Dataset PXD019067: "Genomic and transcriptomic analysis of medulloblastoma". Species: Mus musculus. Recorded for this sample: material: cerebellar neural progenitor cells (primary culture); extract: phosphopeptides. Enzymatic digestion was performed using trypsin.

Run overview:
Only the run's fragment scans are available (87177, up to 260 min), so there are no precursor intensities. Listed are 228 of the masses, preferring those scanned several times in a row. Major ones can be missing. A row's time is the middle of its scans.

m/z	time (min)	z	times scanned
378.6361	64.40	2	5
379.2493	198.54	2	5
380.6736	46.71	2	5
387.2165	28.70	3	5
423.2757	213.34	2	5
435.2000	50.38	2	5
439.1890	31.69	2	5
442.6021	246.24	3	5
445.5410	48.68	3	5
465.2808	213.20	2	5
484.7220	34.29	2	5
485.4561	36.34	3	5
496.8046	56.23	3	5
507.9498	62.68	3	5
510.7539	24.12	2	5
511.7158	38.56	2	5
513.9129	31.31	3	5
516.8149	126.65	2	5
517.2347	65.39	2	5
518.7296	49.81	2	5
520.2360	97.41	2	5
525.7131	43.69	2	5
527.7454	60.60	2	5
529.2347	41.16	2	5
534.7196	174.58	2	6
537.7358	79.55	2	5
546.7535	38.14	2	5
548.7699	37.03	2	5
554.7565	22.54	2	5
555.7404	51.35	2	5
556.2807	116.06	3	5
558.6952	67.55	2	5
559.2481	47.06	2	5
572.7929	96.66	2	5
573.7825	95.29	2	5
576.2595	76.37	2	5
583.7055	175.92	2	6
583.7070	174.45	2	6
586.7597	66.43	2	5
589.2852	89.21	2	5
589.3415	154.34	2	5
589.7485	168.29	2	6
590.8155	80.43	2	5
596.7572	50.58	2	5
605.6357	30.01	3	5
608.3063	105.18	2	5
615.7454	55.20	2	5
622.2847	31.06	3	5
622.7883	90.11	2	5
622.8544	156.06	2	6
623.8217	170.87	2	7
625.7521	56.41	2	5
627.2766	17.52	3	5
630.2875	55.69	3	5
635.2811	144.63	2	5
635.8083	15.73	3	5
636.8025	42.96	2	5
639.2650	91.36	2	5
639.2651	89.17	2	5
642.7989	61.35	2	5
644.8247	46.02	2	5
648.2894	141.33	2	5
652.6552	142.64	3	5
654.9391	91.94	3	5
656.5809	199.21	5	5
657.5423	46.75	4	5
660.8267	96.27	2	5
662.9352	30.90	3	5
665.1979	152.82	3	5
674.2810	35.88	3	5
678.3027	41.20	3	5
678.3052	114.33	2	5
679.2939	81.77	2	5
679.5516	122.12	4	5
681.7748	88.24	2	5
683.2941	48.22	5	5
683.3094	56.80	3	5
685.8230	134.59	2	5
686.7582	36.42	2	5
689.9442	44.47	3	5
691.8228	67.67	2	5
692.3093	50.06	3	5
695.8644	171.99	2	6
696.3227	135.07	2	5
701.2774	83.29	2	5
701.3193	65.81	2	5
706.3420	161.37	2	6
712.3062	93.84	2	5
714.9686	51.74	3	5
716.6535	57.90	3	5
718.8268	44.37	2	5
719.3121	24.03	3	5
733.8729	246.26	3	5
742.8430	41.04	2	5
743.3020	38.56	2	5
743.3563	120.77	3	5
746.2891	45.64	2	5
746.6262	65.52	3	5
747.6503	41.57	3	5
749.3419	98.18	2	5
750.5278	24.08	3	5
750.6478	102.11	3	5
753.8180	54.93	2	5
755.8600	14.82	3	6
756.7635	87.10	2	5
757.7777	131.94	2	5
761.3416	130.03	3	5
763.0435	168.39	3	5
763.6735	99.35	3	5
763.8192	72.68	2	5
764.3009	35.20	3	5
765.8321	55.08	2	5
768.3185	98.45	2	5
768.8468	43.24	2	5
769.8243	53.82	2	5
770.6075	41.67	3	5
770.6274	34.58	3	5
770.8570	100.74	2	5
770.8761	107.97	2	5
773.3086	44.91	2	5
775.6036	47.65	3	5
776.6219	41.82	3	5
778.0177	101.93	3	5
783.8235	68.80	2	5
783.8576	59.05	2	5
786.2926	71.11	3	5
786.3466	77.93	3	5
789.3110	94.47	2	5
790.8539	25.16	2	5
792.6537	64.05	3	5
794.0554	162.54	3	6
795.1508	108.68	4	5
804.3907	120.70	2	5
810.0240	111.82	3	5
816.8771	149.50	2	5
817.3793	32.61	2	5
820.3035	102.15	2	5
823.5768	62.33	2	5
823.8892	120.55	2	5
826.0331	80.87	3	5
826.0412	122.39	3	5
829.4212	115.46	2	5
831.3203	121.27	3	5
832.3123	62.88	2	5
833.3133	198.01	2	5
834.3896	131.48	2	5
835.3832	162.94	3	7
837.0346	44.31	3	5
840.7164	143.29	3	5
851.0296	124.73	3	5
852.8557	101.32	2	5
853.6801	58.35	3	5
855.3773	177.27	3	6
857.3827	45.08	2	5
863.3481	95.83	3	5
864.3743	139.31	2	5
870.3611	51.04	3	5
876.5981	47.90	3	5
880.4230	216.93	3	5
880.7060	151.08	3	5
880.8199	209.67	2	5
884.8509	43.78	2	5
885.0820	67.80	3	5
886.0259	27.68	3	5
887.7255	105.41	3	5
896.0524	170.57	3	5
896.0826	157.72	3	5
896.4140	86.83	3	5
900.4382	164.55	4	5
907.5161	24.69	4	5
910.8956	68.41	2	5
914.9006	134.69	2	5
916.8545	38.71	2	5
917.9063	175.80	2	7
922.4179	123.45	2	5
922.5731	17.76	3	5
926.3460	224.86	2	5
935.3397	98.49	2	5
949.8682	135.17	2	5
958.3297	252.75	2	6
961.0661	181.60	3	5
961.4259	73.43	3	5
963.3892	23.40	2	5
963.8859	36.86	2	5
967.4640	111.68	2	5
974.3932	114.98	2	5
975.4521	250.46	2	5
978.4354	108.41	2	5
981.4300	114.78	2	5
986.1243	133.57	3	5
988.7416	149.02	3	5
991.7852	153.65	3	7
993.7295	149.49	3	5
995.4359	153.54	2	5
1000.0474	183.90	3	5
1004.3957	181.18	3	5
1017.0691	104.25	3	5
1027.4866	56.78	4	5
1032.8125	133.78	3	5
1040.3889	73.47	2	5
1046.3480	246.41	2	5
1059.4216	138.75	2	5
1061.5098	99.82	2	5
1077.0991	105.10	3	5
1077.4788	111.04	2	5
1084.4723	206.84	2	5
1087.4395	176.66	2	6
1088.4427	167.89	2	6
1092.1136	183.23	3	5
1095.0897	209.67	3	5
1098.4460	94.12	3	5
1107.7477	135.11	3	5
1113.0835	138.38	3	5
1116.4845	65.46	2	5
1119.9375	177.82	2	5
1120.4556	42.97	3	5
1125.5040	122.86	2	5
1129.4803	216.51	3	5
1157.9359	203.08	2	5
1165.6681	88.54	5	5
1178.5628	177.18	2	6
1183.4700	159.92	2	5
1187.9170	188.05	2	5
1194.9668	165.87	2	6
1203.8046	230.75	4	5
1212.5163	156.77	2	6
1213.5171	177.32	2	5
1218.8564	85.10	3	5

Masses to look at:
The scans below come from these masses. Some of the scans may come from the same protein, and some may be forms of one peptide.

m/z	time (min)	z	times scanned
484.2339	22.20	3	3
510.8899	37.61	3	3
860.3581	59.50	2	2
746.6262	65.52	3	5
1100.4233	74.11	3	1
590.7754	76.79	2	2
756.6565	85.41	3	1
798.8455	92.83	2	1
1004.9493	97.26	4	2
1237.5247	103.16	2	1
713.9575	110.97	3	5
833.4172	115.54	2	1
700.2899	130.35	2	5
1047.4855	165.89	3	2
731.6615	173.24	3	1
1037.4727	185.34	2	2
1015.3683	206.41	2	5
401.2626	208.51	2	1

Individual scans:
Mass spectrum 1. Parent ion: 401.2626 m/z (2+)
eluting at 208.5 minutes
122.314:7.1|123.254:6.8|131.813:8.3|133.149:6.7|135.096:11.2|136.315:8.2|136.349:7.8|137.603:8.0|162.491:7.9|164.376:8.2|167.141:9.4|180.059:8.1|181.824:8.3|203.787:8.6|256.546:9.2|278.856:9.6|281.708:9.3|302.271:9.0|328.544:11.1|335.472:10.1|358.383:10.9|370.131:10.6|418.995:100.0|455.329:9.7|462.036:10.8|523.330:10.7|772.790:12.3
Ions assigned: no ion series assigned
Suggested sequence: not identified

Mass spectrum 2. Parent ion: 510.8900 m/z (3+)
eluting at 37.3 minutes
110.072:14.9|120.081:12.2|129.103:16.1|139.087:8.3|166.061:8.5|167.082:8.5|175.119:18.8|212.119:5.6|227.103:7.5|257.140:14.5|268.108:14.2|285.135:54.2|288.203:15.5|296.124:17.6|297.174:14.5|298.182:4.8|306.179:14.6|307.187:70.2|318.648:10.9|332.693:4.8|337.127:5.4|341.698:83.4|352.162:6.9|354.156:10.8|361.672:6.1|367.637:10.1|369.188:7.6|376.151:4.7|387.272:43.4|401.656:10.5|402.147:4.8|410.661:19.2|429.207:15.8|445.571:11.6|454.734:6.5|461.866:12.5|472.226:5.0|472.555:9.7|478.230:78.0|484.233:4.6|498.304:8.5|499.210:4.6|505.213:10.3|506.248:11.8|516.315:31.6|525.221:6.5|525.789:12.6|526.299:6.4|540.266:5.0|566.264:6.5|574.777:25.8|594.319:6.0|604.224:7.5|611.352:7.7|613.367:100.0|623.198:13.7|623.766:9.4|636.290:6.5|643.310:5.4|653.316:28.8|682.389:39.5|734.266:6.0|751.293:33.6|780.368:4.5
Ions assigned: 175.119 -> y(1) +R, 288.203 -> y(2) +L, 387.272 -> y(3) +V, 516.315 -> y(4) +E, 613.367 -> y(5) +P, 307.187 -> y(5)^2+, 780.368 -> y(6) +S[+79.9663], 454.734 -> y(7)^2+ +K, 540.266 -> y(9)^2+ +GN, 623.766 -> y(10)^2+ +S[+79.9663], 461.866 -> y(11)^3+ +H, 285.135 -> b(2) +FH, 623.198 -> b(5) +S[+79.9663]GN, 751.293 -> b(6) +K, 376.151 -> b(6)^2+, 498.304 -> y(4)-H2O, 298.182 -> y(5)-H2O^2+, 682.389 -> y(6)-H3PO4, 341.698 -> y(6)-H3PO4^2+, 574.777 -> y(10)-H3PO4^2+, 643.310 -> y(11)-H3PO4^2+, 354.156 -> b(3)-H3PO4, 525.221 -> b(5)-H3PO4, 653.316 -> b(6)-H3PO4, 734.266 -> b(6)-NH3, 367.637 -> b(6)-NH3^2+, 410.661 -> b(7)-H3PO4^2+, 257.140 -> a(2), 478.230 -> prec-H3PO4^3+, 505.213 -> prec-NH3^3+, 227.103 -> int. PE, 110.072 -> immonium H, 120.081 -> immonium F
Suggested sequence: FHS[+79.9663]GNKS[+79.9663]PEVLR
Certainty: high
Source protein: Chloride channel CLIC-like protein 1 (Clcc1, Q99LI2)

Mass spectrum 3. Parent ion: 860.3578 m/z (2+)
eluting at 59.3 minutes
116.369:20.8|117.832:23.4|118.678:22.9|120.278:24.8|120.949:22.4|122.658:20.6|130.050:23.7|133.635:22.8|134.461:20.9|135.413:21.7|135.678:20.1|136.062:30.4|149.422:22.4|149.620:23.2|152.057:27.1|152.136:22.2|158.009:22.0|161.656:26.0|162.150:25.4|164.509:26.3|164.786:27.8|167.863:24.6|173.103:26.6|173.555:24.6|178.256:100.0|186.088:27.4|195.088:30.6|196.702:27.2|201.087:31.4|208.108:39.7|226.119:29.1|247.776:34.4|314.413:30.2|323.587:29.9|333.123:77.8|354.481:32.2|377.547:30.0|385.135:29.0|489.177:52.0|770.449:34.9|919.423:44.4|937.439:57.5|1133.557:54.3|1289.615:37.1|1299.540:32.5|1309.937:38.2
Ions assigned: 333.123 -> y(3) +PC[+57.0215]G, 201.087 -> b(2) +EA, 937.439 -> b(10), 1133.557 -> b(12) +PV, 489.177 -> y(5)-H3PO4, 919.423 -> b(10)-H2O, 1289.615 -> b(14)-H3PO4
Suggested sequence: EAAVAAHGTEPVSS[+79.9663]PC[+57.0215]G
Certainty: fairly high
Alternative assignments: EAAVAAHGTEPVS[+79.9663]SPC[+57.0215]G [very low]
Source protein: Chloride channel CLIC-like protein 1 (Clcc1, Q99LI2)

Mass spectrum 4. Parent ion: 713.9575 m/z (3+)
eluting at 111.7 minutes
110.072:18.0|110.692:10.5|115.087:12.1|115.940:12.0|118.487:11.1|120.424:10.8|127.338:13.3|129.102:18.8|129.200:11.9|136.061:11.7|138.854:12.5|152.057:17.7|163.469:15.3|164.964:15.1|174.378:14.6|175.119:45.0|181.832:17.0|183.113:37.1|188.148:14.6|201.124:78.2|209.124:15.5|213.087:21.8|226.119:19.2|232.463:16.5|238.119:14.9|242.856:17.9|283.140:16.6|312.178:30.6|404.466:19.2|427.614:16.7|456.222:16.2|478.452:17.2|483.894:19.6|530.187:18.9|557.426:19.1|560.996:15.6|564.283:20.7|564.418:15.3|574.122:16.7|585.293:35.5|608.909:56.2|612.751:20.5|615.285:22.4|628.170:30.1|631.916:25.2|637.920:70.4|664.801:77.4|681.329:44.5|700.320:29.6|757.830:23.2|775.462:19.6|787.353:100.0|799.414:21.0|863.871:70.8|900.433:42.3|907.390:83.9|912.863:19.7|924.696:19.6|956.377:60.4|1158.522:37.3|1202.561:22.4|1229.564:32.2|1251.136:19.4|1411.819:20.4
Ions assigned: 175.119 -> y(1) +R, 312.178 -> y(2) +H, 585.293 -> y(4) +C[+57.0215]L, 700.320 -> y(5) +D, 787.353 -> y(6) +S, 900.433 -> y(7) +L, 1158.522 -> y(9) +EE, 1229.564 -> y(10) +A, 615.285 -> y(10)^2+, 912.863 -> y(15)^2+, 608.909 -> y(15)^3+, 956.377 -> y(16)^2+ +S, 637.920 -> y(16)^3+, 757.830 -> y(13)-H3PO4^2+, 863.871 -> y(15)-H3PO4^2+, 907.390 -> y(16)-H3PO4^2+, 201.124 -> a(2), 213.087 -> int. PD, 110.072 -> immonium H
Suggested sequence: EVSPDS[+79.9663]SEAEELSDC[+57.0215]LHR
Certainty: medium
Alternative assignments: EVSPDSS[+79.9663]EAEELSDC[+57.0215]LHR [very low]
Source protein: Chloride channel CLIC-like protein 1 (Clcc1, Q99LI2)

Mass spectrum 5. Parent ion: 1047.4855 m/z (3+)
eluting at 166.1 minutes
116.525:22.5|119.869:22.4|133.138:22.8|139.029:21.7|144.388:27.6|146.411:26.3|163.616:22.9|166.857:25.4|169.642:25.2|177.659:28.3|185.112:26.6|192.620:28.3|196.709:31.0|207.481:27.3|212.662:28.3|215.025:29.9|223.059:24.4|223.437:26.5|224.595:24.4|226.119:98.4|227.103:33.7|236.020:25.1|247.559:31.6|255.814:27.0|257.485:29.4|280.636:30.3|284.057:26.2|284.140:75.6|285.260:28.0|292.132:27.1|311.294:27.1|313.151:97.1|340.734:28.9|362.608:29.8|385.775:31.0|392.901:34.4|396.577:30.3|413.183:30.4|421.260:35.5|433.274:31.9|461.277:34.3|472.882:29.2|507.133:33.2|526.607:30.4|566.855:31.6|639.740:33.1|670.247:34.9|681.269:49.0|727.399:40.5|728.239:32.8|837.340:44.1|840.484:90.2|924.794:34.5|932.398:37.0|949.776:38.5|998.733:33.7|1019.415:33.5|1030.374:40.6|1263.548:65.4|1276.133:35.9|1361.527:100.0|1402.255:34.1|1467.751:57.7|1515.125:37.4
Ions assigned: 670.247 -> y(6), 1030.374 -> y(10), 1361.527 -> y(13) +PSF, 681.269 -> y(13)^2+, 837.340 -> y(16)^2+ +PQS, 727.399 -> b(7), 840.484 -> b(8) +L, 1467.751 -> b(14), 932.398 -> y(10)-H3PO4, 1263.548 -> y(13)-H3PO4, 292.132 -> int. FSG, 313.151 -> int. SPQ, 413.183 -> int. PWE
Suggested sequence: KPSLVSDLPWEGASPQSPSFSGSEDSGS[+79.9663]PK
Certainty: low
Alternative assignments: KPSLVSDLPWEGASPQSPSFSGSEDS[+79.9663]GSPK [very low]
Source protein: Beta-2-syntrophin (Sntb2, Q61235), if the peptide is right

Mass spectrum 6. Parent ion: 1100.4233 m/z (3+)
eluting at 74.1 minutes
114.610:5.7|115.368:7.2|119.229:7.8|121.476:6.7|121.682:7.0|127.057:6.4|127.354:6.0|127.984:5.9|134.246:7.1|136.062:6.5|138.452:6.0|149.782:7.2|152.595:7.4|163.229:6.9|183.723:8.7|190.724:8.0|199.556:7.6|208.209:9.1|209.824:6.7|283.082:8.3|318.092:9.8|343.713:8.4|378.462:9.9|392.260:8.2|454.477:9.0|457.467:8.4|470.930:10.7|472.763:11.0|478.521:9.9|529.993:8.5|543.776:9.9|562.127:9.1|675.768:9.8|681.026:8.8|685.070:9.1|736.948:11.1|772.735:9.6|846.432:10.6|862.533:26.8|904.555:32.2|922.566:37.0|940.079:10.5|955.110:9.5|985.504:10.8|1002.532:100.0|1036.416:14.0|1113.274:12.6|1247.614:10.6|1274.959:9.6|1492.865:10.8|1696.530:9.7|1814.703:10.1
Ions assigned: no ion series assigned
Suggested sequence: none found

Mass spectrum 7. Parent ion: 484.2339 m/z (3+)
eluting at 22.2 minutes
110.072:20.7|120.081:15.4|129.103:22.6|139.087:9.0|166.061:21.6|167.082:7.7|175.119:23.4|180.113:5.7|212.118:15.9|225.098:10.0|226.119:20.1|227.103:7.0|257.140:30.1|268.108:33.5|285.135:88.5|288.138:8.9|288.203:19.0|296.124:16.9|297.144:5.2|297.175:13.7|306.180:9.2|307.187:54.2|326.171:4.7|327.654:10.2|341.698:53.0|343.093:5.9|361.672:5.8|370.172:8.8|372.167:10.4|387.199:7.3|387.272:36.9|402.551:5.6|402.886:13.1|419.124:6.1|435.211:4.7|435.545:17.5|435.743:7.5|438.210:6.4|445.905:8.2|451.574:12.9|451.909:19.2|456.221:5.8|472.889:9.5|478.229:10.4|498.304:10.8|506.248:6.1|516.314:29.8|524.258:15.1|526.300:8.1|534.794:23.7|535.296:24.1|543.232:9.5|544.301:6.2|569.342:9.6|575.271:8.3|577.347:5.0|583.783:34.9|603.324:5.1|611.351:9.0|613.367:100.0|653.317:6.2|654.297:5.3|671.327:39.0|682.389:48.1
Against scan 2, this peptide measures about 79.97 Da lighter. The peaks in common include scan 2's b(2), y(1), y(2), y(3), y(4), y(5) and y(5)^2+. Shifted by that mass, divided by the ion's charge: that scan's b(5) to 543.232, b(6) to 671.327, y(10)^2+ to 583.783, y(11)^3+ to 435.211.
Ions assigned: 175.119 -> y(1) +R, 288.203 -> y(2) +L, 387.272 -> y(3) +V, 516.314 -> y(4) +E, 613.367 -> y(5) +P, 307.187 -> y(5)^2+, 583.783 -> y(10)^2+, 435.211 -> y(11)^3+ +H, 285.135 -> b(2) +FH, 372.167 -> b(3) +S, 543.232 -> b(5) +GN, 671.327 -> b(6) +K, 498.304 -> y(4)-H2O, 682.389 -> y(6)-H3PO4, 341.698 -> y(6)-H3PO4^2+, 534.794 -> y(10)-H3PO4^2+, 575.271 -> y(10)-NH3^2+, 603.324 -> y(11)-H3PO4^2+, 653.317 -> b(6)-H2O, 654.297 -> b(6)-NH3, 327.654 -> b(6)-NH3^2+, 257.140 -> a(2), 451.574 -> prec-H3PO4^3+, 478.229 -> prec-H2O^3+, 225.098 -> int. HS, 227.103 -> int. PE, 326.171 -> int. PEV, 387.199 -> int. SGNK, 110.072 -> immonium H, 120.081 -> immonium F, 451.909 -> prec-H3PO4^3+ isotope, 535.296 -> y(10)-H3PO4^2+ isotope
Suggested sequence: FHSGNKS[+79.9663]PEVLR
Certainty: high
Source protein: Chloride channel CLIC-like protein 1 (Clcc1, Q99LI2)

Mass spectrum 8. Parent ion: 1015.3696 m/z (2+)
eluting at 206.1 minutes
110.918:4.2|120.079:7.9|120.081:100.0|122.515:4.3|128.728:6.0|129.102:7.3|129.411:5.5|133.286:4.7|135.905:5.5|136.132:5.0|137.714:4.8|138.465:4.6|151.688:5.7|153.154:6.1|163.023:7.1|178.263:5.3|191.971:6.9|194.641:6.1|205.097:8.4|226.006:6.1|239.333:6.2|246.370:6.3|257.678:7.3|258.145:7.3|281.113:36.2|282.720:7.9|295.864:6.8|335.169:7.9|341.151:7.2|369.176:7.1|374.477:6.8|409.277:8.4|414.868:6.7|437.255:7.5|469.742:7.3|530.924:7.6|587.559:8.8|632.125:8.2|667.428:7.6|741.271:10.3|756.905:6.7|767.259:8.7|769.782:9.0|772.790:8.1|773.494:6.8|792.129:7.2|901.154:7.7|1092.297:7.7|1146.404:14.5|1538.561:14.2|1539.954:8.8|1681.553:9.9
Ions assigned: 281.113 -> y(2) +FD, 258.145 -> b(2) +KE, 369.176 -> b(3)-H2O, 1146.404 -> b(10)-H3PO4, 741.271 -> b(13)-H3PO4^2+, 1538.561 -> b(14)-H3PO4, 769.782 -> b(14)-H3PO4^2+, 120.081 -> immonium F
Suggested sequence: KEESEES[+79.9663]DDDMGFGLFD
Certainty: low
Alternative assignments: KEES[+79.9663]EESDDDMGFGLFD [very low]
Source protein: Large ribosomal subunit protein P2 (Rplp2, P99027)

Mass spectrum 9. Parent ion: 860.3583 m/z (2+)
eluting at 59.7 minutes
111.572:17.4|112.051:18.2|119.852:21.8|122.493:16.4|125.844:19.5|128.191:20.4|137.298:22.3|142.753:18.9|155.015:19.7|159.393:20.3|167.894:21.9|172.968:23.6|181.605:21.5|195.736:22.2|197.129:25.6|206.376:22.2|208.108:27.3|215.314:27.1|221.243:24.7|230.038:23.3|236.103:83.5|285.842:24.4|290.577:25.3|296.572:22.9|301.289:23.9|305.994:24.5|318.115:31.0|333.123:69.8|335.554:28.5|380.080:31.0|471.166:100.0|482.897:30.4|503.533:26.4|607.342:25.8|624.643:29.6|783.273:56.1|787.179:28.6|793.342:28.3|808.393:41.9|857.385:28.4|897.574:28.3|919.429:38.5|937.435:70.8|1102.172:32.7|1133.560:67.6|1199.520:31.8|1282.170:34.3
Same precursor as scan 3 and at about the same time. The peaks in common include scan 3's b(10), b(12) and y(3).
Ions assigned: 333.123 -> y(3) +PC[+57.0215]G, 783.273 -> y(7), 808.393 -> b(9), 937.435 -> b(10) +E, 1133.560 -> b(12) +PV, 919.429 -> b(10)-H2O
Suggested sequence: EAAVAAHGTEPVSS[+79.9663]PC[+57.0215]G
Certainty: fairly high
Alternative assignments: EAAVAAHGTEPVS[+79.9663]SPC[+57.0215]G [very low]
Source protein: Chloride channel CLIC-like protein 1 (Clcc1, Q99LI2)

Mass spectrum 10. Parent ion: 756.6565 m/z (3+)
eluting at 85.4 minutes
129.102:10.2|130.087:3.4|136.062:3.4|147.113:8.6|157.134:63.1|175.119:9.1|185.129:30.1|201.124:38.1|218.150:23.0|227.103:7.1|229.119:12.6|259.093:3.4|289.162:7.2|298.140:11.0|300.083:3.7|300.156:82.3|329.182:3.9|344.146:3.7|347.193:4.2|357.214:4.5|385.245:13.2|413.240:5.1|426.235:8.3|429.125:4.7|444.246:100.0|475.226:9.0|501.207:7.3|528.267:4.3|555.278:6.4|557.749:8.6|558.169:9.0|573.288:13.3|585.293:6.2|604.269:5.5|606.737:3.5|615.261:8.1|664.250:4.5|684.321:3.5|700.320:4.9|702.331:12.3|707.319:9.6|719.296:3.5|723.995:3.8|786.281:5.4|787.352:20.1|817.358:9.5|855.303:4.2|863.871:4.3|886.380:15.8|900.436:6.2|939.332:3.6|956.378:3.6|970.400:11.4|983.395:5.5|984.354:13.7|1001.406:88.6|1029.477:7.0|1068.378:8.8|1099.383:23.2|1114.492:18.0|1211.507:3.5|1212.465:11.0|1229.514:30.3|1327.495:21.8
Ions assigned: 175.119 -> y(1) +R, 585.293 -> y(4) +C[+57.0215]LH, 700.320 -> y(5) +D, 787.352 -> y(6) +S, 900.436 -> y(7) +L, 1029.477 -> y(8) +E, 956.378 -> y(16)^2+, 357.214 -> b(3) +KEV, 444.246 -> b(4) +S, 863.871 -> y(15)-H3PO4^2+, 426.235 -> b(4)-H2O, 723.995 -> prec-H3PO4^3+
Suggested sequence: KEVSPDSS[+79.9663]EAEELSDC[+57.0215]LHR
Certainty: low
Alternative assignments: KEVSPDS[+79.9663]SEAEELSDC[+57.0215]LHR [very low]
Source protein: Chloride channel CLIC-like protein 1 (Clcc1, Q99LI2)

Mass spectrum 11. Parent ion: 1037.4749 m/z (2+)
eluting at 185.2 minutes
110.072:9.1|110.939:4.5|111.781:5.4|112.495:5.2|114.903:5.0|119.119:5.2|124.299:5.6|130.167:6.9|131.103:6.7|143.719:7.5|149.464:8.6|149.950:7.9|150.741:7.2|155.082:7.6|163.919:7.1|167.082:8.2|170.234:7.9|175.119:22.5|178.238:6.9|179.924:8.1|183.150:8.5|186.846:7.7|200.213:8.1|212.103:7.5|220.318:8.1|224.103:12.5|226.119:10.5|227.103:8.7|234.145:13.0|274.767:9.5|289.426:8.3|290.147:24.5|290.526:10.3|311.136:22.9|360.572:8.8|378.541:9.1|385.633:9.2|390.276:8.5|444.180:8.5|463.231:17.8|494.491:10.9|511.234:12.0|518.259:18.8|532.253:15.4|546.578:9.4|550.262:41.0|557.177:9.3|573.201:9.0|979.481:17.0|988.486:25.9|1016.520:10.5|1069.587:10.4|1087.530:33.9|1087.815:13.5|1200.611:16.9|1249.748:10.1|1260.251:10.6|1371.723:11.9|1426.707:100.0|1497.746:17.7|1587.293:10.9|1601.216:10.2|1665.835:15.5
Ions assigned: 175.119 -> y(1) +R, 290.147 -> y(2) +D, 518.259 -> y(4) +LD, 1087.530 -> y(9), 1200.611 -> y(10) +L, 1426.707 -> y(12) +PE, 1497.746 -> y(13) +A, 1665.835 -> y(15) +PA, 167.082 -> b(2)-H3PO4, 224.103 -> b(3)-H3PO4, 311.136 -> b(4)-H3PO4, 550.262 -> b(7)-H3PO4, 988.486 -> prec-H3PO4^2+, 155.082 -> int. PG, 227.103 -> int. PE
Suggested sequence: S[+79.9663]PGSPAAPELPIETELDDR
Certainty: fairly high
Source protein: Partitioning defective 3 homolog (Pard3, Q99NH2)

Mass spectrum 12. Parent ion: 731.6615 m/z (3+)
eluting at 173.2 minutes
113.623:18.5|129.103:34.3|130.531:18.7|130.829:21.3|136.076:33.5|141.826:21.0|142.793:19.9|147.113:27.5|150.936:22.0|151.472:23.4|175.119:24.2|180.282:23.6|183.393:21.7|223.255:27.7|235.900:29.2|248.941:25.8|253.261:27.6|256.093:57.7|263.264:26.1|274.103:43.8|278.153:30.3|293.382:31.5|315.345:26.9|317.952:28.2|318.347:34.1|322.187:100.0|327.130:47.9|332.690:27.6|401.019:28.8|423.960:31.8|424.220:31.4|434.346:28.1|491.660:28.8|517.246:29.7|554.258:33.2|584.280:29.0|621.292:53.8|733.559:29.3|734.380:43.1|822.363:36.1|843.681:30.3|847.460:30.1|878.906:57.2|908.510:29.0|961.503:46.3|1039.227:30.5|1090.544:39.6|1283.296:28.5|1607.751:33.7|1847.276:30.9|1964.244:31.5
Ions assigned: 175.119 -> y(1) +R, 322.187 -> y(2) +F, 584.280 -> y(4) +FD, 822.363 -> y(14)^2+, 878.906 -> y(15)^2+ +I, 274.103 -> b(3) +DSA, 256.093 -> b(3)-H2O, 136.076 -> immonium Y
Suggested sequence: DSAYISSS[+79.9663]PLGSHQVFDFR
Certainty: very low
Alternative assignments: DSAYISSSPLGS[+79.9663]HQVFDFR [very low]; DSAYISS[+79.9663]SPLGSHQVFDFR [very low]; DSAYIS[+79.9663]SSPLGSHQVFDFR [very low]
Source protein: Protein TANC2 (Tanc2, A2A690)

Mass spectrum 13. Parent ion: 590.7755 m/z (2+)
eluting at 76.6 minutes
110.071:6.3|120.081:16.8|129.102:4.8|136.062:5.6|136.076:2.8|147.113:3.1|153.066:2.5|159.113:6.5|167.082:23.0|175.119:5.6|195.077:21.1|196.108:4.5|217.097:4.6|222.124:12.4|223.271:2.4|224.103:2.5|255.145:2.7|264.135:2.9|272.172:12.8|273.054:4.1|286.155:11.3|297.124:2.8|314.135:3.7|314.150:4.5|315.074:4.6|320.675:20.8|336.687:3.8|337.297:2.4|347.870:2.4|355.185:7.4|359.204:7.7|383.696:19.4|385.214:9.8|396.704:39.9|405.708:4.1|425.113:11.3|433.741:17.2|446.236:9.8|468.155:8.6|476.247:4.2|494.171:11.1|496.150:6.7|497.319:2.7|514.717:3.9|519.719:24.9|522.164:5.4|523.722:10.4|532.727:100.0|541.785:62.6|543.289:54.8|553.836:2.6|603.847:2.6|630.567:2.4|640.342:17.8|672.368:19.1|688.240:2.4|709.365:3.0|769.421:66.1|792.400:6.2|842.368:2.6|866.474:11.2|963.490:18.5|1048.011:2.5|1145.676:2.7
Ions assigned: 147.113 -> y(1) +K, 476.247 -> y(5), 672.368 -> y(7) +PV, 336.687 -> y(7)^2+, 769.421 -> y(8) +P, 385.214 -> y(8)^2+, 866.474 -> y(9) +P, 433.741 -> y(9)^2+, 315.074 -> b(2) +FS[+79.9663], 129.102 -> y(1)-H2O, 217.097 -> b(2)-H3PO4, 314.150 -> b(3)-H3PO4, 541.785 -> prec-H3PO4^2+, 120.081 -> immonium F
Suggested sequence: FS[+79.9663]PPPVGGQSK
Certainty: high
Source protein: Protein TANC2 (Tanc2, A2A690)

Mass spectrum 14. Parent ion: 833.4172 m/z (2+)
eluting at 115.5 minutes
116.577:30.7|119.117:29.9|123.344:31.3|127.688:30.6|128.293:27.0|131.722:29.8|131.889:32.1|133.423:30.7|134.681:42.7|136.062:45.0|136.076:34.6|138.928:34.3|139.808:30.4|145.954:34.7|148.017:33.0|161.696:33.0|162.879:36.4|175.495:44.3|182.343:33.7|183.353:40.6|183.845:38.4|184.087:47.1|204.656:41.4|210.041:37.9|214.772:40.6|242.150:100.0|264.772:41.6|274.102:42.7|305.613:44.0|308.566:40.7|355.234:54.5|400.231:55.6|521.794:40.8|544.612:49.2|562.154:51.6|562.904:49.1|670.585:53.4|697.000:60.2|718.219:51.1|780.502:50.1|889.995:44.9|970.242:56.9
Ions assigned: no ion series assigned
Suggested sequence: no reliable match

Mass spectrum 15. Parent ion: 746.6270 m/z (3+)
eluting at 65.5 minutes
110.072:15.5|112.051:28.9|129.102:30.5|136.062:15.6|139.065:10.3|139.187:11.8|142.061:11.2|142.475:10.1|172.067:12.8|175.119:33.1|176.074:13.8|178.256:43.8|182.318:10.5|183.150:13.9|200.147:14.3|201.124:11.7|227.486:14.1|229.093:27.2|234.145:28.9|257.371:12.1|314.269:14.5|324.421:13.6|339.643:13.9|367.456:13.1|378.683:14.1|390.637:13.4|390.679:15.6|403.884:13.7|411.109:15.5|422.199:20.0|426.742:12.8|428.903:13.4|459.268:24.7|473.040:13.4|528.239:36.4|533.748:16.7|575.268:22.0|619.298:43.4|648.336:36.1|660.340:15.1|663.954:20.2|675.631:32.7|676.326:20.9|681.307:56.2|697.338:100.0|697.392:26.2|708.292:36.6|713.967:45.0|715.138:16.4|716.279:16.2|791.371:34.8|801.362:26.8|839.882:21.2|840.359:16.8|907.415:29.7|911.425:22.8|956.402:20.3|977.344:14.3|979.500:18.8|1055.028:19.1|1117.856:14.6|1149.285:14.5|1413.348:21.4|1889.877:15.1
Ions assigned: 175.119 -> y(1) +R, 459.268 -> y(4) +VAN, 619.298 -> y(5) +C[+57.0215], 378.683 -> y(6)^2+ +H, 422.199 -> y(7)^2+ +S, 528.239 -> y(9)^2+ +PD, 840.359 -> y(14)^2+, 229.093 -> b(2) +NN, 791.371 -> y(14)-H3PO4^2+, 956.402 -> y(16)-H3PO4^2+, 713.967 -> prec-H3PO4^3+, 110.072 -> immonium H
Suggested sequence: NNYS[+79.9663]PGRFS[+79.9663]PDSHC[+57.0215]VANR
Certainty: fairly high
Source protein: Partitioning defective 3 homolog (Pard3, Q99NH2)

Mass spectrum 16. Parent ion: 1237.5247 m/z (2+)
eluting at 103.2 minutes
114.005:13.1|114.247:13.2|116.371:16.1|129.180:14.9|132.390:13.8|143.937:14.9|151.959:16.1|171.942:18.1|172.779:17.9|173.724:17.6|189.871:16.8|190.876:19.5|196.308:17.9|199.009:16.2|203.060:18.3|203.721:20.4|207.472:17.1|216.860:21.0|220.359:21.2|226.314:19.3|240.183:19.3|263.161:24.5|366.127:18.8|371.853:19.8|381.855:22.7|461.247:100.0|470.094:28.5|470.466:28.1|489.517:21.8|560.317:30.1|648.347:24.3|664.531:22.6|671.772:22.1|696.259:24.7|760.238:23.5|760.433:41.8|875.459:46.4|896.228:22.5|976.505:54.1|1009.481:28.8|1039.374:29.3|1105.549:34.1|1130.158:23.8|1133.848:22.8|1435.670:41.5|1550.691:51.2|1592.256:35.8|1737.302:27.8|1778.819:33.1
Ions assigned: 461.247 -> y(4), 560.317 -> y(5) +V, 760.433 -> y(7) +SL, 875.459 -> y(8) +D, 976.505 -> y(9) +T, 1105.549 -> y(10) +E, 1435.670 -> y(13) +NDT, 1550.691 -> y(14) +D, 1039.374 -> b(10)
Suggested sequence: ASGGS[+79.9663]QENLDNDTETDSLVSAQR
Certainty: low
Alternative assignments: AS[+79.9663]GGSQENLDNDTETDSLVSAQR [very low]
Source protein: Segment polarity protein dishevelled homolog DVL-3 (Dvl3, Q61062)

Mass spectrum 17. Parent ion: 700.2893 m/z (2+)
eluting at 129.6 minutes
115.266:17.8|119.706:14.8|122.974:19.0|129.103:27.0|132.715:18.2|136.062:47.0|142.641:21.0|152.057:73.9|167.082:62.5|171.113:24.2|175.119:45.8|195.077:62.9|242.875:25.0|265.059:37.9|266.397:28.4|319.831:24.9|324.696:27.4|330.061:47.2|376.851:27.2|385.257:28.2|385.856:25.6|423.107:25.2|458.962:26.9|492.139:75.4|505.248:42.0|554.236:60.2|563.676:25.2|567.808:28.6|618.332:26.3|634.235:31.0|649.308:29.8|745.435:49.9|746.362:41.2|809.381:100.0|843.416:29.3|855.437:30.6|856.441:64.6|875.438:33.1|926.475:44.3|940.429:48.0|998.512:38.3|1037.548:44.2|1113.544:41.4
Ions assigned: 175.119 -> y(1) +R, 385.257 -> y(3) +PL, 649.308 -> y(5) +PS[+79.9663], 746.362 -> y(6) +P, 843.416 -> y(7) +P, 554.236 -> y(9)^2+ +PS[+79.9663], 324.696 -> y(6)-H3PO4^2+, 745.435 -> y(7)-H3PO4, 505.248 -> y(9)-H3PO4^2+
Suggested sequence: EYPS[+79.9663]PPPS[+79.9663]PLR
Certainty: high
Source protein: Protein TANC2 (Tanc2, A2A690)

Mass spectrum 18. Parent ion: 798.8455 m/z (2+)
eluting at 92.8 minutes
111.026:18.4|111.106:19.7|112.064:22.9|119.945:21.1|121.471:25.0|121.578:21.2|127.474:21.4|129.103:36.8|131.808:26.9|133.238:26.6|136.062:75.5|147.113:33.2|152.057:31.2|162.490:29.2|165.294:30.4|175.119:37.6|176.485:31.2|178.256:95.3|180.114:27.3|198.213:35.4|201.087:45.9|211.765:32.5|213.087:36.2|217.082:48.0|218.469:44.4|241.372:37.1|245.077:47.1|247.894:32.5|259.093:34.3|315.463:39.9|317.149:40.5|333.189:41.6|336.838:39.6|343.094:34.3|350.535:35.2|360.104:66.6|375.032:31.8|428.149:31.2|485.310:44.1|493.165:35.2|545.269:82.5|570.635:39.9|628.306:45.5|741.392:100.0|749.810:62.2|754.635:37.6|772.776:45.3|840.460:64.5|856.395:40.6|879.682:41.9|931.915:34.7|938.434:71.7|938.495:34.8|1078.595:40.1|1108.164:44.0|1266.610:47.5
Ions assigned: 175.119 -> y(1) +R, 333.189 -> y(3) +GT, 545.269 -> y(5) +PD, 938.434 -> y(8) +VLT[+79.9663], 201.087 -> b(2) +AE, 628.306 -> y(6)-H3PO4, 741.392 -> y(7)-H3PO4, 840.460 -> y(8)-H3PO4, 360.104 -> int. DED
Suggested sequence: AEDEDVVLT[+79.9663]PDGTR
Certainty: fairly high
Source protein: Partitioning defective 3 homolog (Pard3, Q99NH2)

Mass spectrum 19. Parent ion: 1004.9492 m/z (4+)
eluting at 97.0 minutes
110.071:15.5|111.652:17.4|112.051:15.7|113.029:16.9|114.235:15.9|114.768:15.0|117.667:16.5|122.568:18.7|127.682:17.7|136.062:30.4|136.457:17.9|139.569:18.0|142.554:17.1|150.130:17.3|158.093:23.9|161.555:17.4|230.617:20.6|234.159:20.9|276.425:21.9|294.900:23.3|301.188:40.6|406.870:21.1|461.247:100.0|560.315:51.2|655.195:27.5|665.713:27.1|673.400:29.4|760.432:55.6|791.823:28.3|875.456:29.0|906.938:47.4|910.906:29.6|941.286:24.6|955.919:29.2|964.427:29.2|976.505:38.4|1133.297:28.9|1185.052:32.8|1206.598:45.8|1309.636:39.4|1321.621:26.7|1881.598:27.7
Ions assigned: 461.247 -> y(4), 560.315 -> y(5) +V, 673.400 -> y(6) +L, 760.432 -> y(7) +S, 875.456 -> y(8) +D, 976.505 -> y(9) +T, 1206.598 -> y(11) +TE, 1321.621 -> y(12) +D, 1309.636 -> b(13), 158.093 -> y(1)-NH3, 1185.052 -> b(24)-H3PO4^2+, 110.071 -> immonium H
Suggested sequence: TGGIGDSRPPSFHPHAS[+79.9663]GGSQENLDNDTETDSLVSAQR
Certainty: low
Alternative assignments: TGGIGDSRPPSFHPHASGGS[+79.9663]QENLDNDTETDSLVSAQR [very low]
Source protein: Segment polarity protein dishevelled homolog DVL-3 (Dvl3, Q61062), if the peptide is right

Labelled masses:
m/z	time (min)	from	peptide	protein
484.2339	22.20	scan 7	FHSGNKS[+79.9663]PEVLR	Clcc1
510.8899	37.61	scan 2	FHS[+79.9663]GNKS[+79.9663]PEVLR	Clcc1
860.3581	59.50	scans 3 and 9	EAAVAAHGTEPVSS[+79.9663]PC[+57.0215]G (site uncertain)	Clcc1
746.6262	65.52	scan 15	NNYS[+79.9663]PGRFS[+79.9663]PDSHC[+57.0215]VANR	Pard3
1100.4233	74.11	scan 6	unknown	-
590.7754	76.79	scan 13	FS[+79.9663]PPPVGGQSK	Tanc2
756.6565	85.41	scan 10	KEVSPDSS[+79.9663]EAEELSDC[+57.0215]LHR (site uncertain)	Clcc1
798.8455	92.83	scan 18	AEDEDVVLT[+79.9663]PDGTR	Pard3
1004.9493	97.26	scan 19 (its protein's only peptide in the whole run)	TGGIGDSRPPSFHPHAS[+79.9663]GGSQENLDNDTETDSLVSAQR (only a guess)	Dvl3, if the peptide is right (rests on one peptide)
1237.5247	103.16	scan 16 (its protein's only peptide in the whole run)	ASGGS[+79.9663]QENLDNDTETDSLVSAQR (site uncertain)	Dvl3 (rests on one peptide)
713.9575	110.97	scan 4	EVSPDS[+79.9663]SEAEELSDC[+57.0215]LHR (site uncertain)	Clcc1
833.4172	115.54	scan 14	unknown	-
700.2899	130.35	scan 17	EYPS[+79.9663]PPPS[+79.9663]PLR	Tanc2
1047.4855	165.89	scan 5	KPSLVSDLPWEGASPQSPSFSGSEDSGS[+79.9663]PK (only a guess)	Sntb2, if the peptide is right
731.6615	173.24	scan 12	DSAYISSS[+79.9663]PLGSHQVFDFR (site uncertain)	Tanc2
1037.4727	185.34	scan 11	S[+79.9663]PGSPAAPELPIETELDDR	Pard3
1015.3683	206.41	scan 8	KEESEES[+79.9663]DDDMGFGLFD (site uncertain)	Rplp2
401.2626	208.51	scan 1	unknown	-

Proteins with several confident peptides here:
- Scans 2, 3, 4, 7, 9 and 10: 4 peptides of Chloride channel CLIC-like protein 1 (Clcc1, Q99LI2). These scans cover residues 52-70, 427-438 and 523-539 of its 539 residues.
- Scans 11, 15 and 18: 3 peptides of Partitioning defective 3 homolog (Pard3, Q99NH2). These scans cover residues 375-392, 571-584 and 692-710 of its 1333 residues.
- Scans 12, 13 and 17: 3 peptides of Protein TANC2 (Tanc2, A2A690). These scans cover residues 1455-1473 and 1520-1541 of its 1994 residues.